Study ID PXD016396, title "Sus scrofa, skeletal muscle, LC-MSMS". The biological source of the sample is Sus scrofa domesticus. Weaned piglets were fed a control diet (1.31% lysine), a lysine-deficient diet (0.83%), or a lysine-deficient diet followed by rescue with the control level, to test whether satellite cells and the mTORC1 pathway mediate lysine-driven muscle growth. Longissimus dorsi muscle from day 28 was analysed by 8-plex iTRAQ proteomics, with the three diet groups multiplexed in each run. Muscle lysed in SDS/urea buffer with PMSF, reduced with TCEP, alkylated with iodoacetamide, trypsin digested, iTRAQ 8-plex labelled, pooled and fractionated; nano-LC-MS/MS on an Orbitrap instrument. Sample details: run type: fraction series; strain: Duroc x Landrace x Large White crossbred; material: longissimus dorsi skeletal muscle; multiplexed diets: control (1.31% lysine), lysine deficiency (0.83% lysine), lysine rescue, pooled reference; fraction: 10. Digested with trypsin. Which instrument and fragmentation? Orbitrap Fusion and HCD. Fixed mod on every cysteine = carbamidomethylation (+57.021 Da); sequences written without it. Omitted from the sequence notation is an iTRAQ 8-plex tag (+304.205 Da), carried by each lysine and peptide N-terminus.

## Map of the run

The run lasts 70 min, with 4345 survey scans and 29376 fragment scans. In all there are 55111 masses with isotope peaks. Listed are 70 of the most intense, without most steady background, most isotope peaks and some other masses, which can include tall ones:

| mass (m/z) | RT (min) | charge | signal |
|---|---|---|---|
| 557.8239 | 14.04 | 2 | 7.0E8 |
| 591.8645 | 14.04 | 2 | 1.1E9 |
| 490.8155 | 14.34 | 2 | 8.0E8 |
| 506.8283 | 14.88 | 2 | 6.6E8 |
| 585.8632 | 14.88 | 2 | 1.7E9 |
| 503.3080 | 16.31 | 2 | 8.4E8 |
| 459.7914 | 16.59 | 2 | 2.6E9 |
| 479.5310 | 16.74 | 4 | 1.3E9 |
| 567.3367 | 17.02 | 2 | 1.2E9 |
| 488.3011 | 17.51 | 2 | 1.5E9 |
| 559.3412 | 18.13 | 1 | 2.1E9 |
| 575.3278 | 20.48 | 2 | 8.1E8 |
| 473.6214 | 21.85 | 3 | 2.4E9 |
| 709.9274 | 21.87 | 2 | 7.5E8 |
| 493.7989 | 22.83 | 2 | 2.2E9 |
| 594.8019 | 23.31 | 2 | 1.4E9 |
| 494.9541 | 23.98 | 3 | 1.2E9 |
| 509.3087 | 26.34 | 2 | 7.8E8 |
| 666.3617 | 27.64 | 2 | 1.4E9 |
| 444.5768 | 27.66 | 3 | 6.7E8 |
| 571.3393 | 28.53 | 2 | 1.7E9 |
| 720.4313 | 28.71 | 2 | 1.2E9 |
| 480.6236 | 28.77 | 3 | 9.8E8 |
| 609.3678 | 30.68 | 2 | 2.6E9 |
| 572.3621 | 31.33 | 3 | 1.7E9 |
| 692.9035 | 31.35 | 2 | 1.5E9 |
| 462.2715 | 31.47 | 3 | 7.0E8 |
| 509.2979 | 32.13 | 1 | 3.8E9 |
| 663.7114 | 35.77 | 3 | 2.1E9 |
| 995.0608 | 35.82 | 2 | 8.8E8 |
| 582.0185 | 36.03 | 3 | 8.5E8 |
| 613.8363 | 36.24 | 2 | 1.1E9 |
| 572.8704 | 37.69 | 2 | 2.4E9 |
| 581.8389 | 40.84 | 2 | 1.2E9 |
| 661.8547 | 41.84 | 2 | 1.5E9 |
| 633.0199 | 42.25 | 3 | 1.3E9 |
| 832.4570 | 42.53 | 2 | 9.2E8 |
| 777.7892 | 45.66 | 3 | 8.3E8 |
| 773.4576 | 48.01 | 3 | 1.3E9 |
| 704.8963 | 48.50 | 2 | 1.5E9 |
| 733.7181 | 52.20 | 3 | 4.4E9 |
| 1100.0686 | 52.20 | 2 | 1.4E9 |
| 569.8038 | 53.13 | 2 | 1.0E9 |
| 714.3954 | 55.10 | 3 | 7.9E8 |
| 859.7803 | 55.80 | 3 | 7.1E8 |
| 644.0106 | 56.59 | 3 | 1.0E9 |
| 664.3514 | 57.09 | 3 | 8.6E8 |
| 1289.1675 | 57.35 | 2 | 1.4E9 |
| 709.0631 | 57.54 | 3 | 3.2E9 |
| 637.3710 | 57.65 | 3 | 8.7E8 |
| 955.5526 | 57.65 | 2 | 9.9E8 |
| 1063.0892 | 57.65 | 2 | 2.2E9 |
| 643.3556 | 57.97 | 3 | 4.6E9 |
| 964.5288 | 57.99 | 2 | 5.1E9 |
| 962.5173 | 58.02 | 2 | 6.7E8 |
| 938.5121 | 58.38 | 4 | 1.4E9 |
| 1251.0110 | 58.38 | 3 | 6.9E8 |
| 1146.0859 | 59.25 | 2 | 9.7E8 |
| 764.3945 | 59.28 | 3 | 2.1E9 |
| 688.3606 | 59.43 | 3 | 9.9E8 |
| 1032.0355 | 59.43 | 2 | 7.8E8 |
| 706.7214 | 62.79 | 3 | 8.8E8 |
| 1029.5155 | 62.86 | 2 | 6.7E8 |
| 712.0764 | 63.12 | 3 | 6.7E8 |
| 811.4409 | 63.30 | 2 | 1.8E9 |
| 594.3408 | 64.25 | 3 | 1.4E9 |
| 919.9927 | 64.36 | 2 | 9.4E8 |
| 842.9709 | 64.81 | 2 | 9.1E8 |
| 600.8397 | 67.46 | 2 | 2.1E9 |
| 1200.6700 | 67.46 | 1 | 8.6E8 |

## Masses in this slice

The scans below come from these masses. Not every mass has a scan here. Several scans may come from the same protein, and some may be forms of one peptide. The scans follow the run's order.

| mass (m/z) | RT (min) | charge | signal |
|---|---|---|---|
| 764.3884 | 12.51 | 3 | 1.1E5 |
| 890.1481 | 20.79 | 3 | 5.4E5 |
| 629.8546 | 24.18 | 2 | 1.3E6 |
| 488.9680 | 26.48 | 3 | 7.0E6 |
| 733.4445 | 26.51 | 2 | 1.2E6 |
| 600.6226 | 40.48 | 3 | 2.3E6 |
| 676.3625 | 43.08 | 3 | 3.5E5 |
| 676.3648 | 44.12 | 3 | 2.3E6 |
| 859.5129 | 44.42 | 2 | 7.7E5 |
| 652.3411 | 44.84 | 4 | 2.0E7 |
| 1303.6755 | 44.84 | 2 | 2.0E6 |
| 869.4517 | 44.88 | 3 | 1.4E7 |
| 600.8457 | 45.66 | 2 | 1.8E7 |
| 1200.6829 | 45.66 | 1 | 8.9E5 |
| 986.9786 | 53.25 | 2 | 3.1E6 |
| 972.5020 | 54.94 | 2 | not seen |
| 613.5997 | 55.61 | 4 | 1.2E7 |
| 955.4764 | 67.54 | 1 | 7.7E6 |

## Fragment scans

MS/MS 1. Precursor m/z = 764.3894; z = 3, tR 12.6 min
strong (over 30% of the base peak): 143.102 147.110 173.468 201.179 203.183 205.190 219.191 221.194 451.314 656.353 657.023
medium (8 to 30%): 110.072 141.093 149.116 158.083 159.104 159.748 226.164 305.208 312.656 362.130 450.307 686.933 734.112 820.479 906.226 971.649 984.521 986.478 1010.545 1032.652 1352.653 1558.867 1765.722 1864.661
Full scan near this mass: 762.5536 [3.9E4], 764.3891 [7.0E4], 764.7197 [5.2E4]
Call: no peptide assigned

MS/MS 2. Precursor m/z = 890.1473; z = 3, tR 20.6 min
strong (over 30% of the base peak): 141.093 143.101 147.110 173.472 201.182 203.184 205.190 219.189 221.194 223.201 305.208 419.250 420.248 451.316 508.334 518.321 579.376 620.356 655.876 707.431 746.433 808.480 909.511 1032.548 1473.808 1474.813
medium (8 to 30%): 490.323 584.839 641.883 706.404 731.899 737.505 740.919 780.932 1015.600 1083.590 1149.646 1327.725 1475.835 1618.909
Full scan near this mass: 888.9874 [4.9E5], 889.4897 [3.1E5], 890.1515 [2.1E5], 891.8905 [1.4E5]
Call: KEGTGSAATSSSSTTGAAGK
ID confidence: secure, 99%
Source protein: Eukaryotic translation initiation factor 3 subunit H (EIF3H, A0A8W4FGA3)
Peak annotations:
305.208 intact tag
451.316 y1
490.323 y2-H2O
508.334 y2
579.376 y3
584.839 b6²⁺
620.356 b7²⁺
655.876 b8²⁺
706.404 b9²⁺
707.431 y5
737.505 b1
740.919 b10-H2O²⁺
808.480 y6
1083.590 y9

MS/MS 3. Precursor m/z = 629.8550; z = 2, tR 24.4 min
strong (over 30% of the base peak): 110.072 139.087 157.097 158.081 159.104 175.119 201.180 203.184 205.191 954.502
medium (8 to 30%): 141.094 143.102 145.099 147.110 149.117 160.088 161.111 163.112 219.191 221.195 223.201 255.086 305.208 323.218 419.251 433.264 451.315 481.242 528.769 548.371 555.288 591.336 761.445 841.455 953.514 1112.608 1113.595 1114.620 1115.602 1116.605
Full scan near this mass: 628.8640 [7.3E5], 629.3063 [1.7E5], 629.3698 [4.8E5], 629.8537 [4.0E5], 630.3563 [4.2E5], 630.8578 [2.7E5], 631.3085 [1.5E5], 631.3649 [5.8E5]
Call: SAQLGPPER
ID confidence: probable, 90%
Source protein: Unconventional myosin-XVIIIa (A0A8D0QEV8)
Peak annotations:
175.119 y1
481.242 y4-NH3
555.288 y5
591.336 b3
761.445 b5

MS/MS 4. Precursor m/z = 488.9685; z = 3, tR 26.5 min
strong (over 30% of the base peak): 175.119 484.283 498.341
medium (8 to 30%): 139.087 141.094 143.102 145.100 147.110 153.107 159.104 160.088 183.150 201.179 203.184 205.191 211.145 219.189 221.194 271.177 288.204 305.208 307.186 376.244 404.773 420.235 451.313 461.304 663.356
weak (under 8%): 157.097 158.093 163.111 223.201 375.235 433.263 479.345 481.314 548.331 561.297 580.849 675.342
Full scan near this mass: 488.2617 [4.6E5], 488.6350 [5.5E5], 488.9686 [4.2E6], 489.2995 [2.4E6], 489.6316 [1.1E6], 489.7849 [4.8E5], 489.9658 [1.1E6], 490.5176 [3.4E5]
Call: DKDPILR
ID confidence: secure, 99%
Source protein: 26S proteasome non-ATPase regulatory subunit 1 (PSMD1, A0A0B8RTB9)
Peak annotations:
158.093 y1-NH3
175.119 y1
183.150 internal-PI-CO
211.145 internal-PI
271.177 y2-NH3
288.204 y2
307.186 y5²⁺
420.235 b1
481.314 y4-NH3
484.283 b3²⁺
498.341 y4
548.331 internal-KD
580.849 b5-NH3²⁺

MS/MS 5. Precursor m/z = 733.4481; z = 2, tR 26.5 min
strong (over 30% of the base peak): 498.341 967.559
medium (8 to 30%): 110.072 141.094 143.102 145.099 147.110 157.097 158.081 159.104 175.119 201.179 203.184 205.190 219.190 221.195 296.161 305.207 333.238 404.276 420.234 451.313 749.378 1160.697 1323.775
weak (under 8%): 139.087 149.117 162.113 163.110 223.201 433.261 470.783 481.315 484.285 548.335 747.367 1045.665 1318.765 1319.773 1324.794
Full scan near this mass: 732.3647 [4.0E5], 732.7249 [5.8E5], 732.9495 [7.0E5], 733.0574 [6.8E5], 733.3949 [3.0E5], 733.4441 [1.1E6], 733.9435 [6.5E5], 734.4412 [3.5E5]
Call: DKDPILR with an M+1 precursor
ID confidence: favoured, 80%
Lower-ranked matches: other - outside chance, 20%
Source protein: 26S proteasome non-ATPase regulatory subunit 1 (PSMD1, A0A0B8RTB9), if the peptide is right
Peak annotations:
175.119 y1
420.234 b1
481.315 y4-NH3
498.341 y4
967.559 b3
1045.665 y6
1160.697 b5-NH3

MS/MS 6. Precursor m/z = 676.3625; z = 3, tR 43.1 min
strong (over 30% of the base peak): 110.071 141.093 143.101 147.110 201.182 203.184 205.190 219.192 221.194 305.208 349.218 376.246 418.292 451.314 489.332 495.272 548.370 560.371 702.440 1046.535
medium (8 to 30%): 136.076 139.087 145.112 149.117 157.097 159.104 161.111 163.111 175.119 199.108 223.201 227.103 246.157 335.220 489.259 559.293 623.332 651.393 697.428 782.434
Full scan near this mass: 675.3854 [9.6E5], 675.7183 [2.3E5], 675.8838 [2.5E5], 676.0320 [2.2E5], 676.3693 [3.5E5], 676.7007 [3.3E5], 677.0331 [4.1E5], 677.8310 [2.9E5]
Call: AIAHYEQQMAEK
ID confidence: secure, 99%
Source protein: Guanylate binding protein 1 (GBP1, W5TZE9)
Peak annotations:
110.071 H immonium
136.076 Y immonium
349.218 b4²⁺
376.246 b1
451.314 y1
489.332 b2
495.272 b6²⁺
559.293 b7²⁺
560.371 b3
623.332 b8²⁺
651.393 y3
697.428 b4
782.434 y4

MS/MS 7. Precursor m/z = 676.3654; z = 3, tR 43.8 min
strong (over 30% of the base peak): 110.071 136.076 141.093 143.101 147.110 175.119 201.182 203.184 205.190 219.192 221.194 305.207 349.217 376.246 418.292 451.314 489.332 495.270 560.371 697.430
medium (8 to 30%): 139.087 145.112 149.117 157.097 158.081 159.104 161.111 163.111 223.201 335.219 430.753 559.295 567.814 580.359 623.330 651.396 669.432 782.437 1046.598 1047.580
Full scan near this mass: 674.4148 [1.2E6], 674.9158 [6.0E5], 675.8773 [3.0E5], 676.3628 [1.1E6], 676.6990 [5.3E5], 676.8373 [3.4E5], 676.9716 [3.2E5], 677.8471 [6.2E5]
Same precursor as scan 6. Shared peaks include that scan's b4, b4²⁺, b6²⁺, b7²⁺, b8²⁺, y1, y3 and y4.
Call: AIAHYEQQMAEK
ID confidence: secure, 99%
Source protein: Guanylate binding protein 1 (GBP1, W5TZE9)
Peak annotations:
110.071 H immonium
136.076 Y immonium
349.217 b4²⁺
376.246 b1
430.753 b5²⁺
451.314 y1
489.332 b2
495.270 b6²⁺
559.295 b7²⁺
560.371 b3
580.359 y2
623.330 b8²⁺
651.396 y3
669.432 a4
697.430 b4
782.437 y4

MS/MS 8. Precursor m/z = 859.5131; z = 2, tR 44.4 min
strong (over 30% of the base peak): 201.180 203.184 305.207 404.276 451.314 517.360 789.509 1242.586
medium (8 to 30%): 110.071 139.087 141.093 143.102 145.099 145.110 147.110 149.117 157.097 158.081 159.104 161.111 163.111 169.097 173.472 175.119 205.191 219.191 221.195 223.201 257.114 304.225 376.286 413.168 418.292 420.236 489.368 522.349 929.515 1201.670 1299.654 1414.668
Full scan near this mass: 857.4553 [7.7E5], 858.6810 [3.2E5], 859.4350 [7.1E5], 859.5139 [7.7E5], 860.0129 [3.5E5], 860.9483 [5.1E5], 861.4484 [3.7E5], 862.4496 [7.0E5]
Call: VLPGEEPGIAK
ID confidence: secure, 99%
Source protein: Unconventional myosin-XVIIIa (A0A8D0QEV8)
Peak annotations:
305.207 intact tag
376.286 a1
404.276 b1
451.314 y1
489.368 a2
517.360 b2
522.349 y2
789.509 y5
929.515 b6
1201.670 y9

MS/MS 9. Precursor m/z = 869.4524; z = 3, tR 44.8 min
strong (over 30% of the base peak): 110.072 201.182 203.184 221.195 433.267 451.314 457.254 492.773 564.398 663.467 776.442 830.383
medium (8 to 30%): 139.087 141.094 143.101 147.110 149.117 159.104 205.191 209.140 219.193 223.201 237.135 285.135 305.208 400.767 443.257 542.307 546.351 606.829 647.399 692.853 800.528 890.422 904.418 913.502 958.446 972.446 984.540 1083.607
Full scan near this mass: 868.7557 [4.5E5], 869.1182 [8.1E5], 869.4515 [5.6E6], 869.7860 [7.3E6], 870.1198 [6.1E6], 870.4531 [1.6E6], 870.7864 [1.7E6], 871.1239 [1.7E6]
Call: QLTEHAVEGDCDFHVLK
ID confidence: secure, 99%
Source protein: Alpha-2-HS-glycoprotein (AHSG, P29700)
Peak annotations:
110.072 H immonium
209.140 internal-HV-CO
237.135 internal-HV
285.135 internal-FH
400.767 y4²⁺
433.267 b1
451.314 y1
457.254 b5²⁺
492.773 b6²⁺
542.307 b7²⁺
546.351 b2
564.398 y2
606.829 b8²⁺
647.399 b3
663.467 y3
692.853 b10²⁺
776.442 b4
800.528 y4
830.383 b12²⁺
913.502 b5
972.446 b14²⁺
984.540 b6
1083.607 b7

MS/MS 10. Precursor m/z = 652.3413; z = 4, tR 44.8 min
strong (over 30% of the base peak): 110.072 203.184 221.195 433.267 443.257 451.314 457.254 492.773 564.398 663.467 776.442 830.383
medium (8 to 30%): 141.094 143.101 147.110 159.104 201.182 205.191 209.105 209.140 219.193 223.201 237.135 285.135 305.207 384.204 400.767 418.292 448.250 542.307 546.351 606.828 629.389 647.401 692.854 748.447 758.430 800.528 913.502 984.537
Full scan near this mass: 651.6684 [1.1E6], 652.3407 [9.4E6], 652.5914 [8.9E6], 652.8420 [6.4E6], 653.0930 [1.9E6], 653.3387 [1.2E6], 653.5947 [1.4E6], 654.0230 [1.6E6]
The same neutral mass as scan 9, in a different charge state and at about the same time. Recurring here: that scan's b8²⁺, b10²⁺, b12²⁺, y1, y2, y3, y4 and y4²⁺.
Call: QLTEHAVEGDCDFHVLK
ID confidence: secure, 99%
Source protein: Alpha-2-HS-glycoprotein (AHSG, P29700)
Peak annotations:
110.072 H immonium
209.105 internal-HA
209.140 internal-HV-CO
237.135 internal-HV
285.135 internal-FH
384.204 internal-FHV
400.767 y4²⁺
433.267 b1
448.250 b5-H2O²⁺
451.314 y1
457.254 b5²⁺
492.773 b6²⁺
542.307 b7²⁺
546.351 b2
564.398 y2
606.828 b8²⁺
629.389 b3-H2O
647.401 b3
663.467 y3
692.854 b10²⁺
748.447 a4
758.430 b4-H2O
776.442 b4
800.528 y4
830.383 b12²⁺
913.502 b5
984.537 b6

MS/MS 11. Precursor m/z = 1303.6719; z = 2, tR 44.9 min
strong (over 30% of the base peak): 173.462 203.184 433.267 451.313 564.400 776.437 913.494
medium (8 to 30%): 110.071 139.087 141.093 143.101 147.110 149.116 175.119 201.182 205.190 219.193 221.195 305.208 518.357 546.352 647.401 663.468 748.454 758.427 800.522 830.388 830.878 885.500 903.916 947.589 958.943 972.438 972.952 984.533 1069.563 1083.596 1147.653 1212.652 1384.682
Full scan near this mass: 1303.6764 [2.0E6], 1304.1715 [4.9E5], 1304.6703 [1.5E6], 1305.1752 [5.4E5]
The same neutral mass as scan 9, at another charge and at about the same time. The peaks in common include scan 9's b6, b7, b12²⁺, b14²⁺, y1, y2, y3 and y4.
Call: QLTEHAVEGDCDFHVLK
ID confidence: secure, 99%
Source protein: Alpha-2-HS-glycoprotein (AHSG, P29700)
Peak annotations:
110.071 H immonium
305.208 intact tag
433.267 b1
451.313 y1
518.357 a2
546.352 b2
564.400 y2
647.401 b3
663.468 y3
758.427 b4-H2O
776.437 b4
800.522 y4
830.388 b12²⁺
885.500 a5
903.916 b13²⁺
913.494 b5
947.589 y5
972.438 b14²⁺
984.533 b6
1083.596 b7
1212.652 b8
1384.682 b10

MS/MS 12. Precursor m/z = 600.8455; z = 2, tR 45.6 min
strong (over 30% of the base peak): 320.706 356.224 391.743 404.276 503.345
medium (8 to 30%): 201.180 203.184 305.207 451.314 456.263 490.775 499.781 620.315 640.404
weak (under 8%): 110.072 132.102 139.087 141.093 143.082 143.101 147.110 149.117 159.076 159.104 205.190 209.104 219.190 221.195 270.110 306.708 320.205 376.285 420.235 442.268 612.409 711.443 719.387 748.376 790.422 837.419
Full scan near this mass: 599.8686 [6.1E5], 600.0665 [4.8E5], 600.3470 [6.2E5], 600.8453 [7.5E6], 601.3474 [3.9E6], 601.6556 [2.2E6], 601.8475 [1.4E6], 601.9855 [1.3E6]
Call: VVHAAESAL
ID confidence: secure, 99%
Source protein: Alpha-2-HS-glycoprotein (AHSG, P29700)
Peak annotations:
110.072 H immonium
132.102 y1
143.082 internal-AA
159.076 internal-SA
209.104 internal-HA
356.224 b4²⁺
376.285 a1
391.743 b5²⁺
404.276 b1
456.263 b6²⁺
490.775 b7-H2O²⁺
499.781 b7²⁺
503.345 b2
612.409 a3
640.404 b3
711.443 b4

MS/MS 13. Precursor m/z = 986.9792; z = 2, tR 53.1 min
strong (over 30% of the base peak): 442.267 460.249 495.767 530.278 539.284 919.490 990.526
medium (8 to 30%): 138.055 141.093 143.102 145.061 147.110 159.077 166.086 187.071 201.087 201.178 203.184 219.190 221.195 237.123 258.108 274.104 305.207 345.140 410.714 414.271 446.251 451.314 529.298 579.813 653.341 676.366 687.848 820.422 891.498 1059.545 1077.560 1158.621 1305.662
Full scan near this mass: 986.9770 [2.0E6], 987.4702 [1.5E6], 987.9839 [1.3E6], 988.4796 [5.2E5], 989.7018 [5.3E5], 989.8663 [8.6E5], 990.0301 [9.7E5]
Call: HSFSGVASVESASGEAF
ID confidence: secure, 99%
Source protein: Alpha-2-HS-glycoprotein (AHSG, P29700)
Peak annotations:
145.061 internal-SG
159.077 internal-AS
166.086 y1
187.071 internal-GE
201.087 internal-EA
237.123 y2
258.108 internal-GEA
274.104 internal-SGE
345.140 internal-ASGE
414.271 a1
442.267 b1
529.298 b2
530.278 b8-H2O²⁺
539.284 b8²⁺
579.813 b9-H2O²⁺
653.341 b10²⁺
676.366 b3
687.848 b11-H2O²⁺
820.422 b5
891.498 a6
919.490 b6
990.526 b7
1059.545 b8-H2O
1077.560 b8
1158.621 b9-H2O
1305.662 b10

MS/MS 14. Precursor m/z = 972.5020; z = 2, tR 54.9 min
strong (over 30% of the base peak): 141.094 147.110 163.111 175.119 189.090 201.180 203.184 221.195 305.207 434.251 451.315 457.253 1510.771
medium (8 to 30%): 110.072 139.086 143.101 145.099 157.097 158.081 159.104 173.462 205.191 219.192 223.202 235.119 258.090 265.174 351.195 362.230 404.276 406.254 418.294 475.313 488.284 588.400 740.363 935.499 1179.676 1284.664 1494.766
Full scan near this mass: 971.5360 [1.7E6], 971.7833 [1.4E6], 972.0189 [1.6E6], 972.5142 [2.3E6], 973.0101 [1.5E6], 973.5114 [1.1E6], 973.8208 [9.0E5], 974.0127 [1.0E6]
Call: EPEPNFQLLDNPAR
ID confidence: probable, 90%
Source protein: 26S proteasome non-ATPase regulatory subunit 1 (PSMD1, A0A0B8RTB9)
Peak annotations:
175.119 y1
406.254 a1
434.251 b1
457.253 y4
1284.664 y11
1510.771 y13

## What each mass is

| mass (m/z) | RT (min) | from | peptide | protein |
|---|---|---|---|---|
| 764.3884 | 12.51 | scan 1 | unassigned | - |
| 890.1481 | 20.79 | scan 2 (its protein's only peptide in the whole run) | KEGTGSAATSSSSTTGAAGK | EIF3H (rests on one peptide) |
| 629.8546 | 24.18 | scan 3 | SAQLGPPER | Unconventional myosin-XVIIIa (A0A8D0QEV8) |
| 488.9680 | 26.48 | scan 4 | DKDPILR | PSMD1 |
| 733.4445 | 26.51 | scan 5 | DKDPILR with an M+1 precursor (uncertain) | PSMD1, if the peptide is right |
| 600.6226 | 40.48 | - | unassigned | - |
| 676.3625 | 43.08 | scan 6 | AIAHYEQQMAEK | GBP1 |
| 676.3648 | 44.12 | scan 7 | AIAHYEQQMAEK | GBP1 |
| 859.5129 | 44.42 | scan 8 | VLPGEEPGIAK | Unconventional myosin-XVIIIa (A0A8D0QEV8) |
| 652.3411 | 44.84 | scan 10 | QLTEHAVEGDCDFHVLK | AHSG |
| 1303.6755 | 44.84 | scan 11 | QLTEHAVEGDCDFHVLK | AHSG |
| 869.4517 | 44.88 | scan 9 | QLTEHAVEGDCDFHVLK | AHSG |
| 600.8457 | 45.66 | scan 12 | VVHAAESAL | AHSG |
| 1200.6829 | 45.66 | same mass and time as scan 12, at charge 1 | VVHAAESAL | AHSG |
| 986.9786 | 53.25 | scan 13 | HSFSGVASVESASGEAF | AHSG |
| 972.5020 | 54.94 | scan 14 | EPEPNFQLLDNPAR | PSMD1 |
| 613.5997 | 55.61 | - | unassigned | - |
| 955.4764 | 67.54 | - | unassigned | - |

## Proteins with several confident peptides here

- Scans 3 and 8: 2 peptides of Unconventional myosin-XVIIIa (A0A8D0QEV8). These scans cover residues 106-116 and 2254-2262 of its 2397 residues.
- Scans 4 and 14: 2 peptides of 26S proteasome non-ATPase regulatory subunit 1 (PSMD1, A0A0B8RTB9). These scans cover residues 573-579 and 870-883 of its 953 residues. Scan 5 may belong here too.
- Scans 9, 10, 11, 12 and 13: 3 peptides of Alpha-2-HS-glycoprotein (AHSG, P29700). These scans cover residues 101-117, 157-165 and 311-327 of its 362 residues.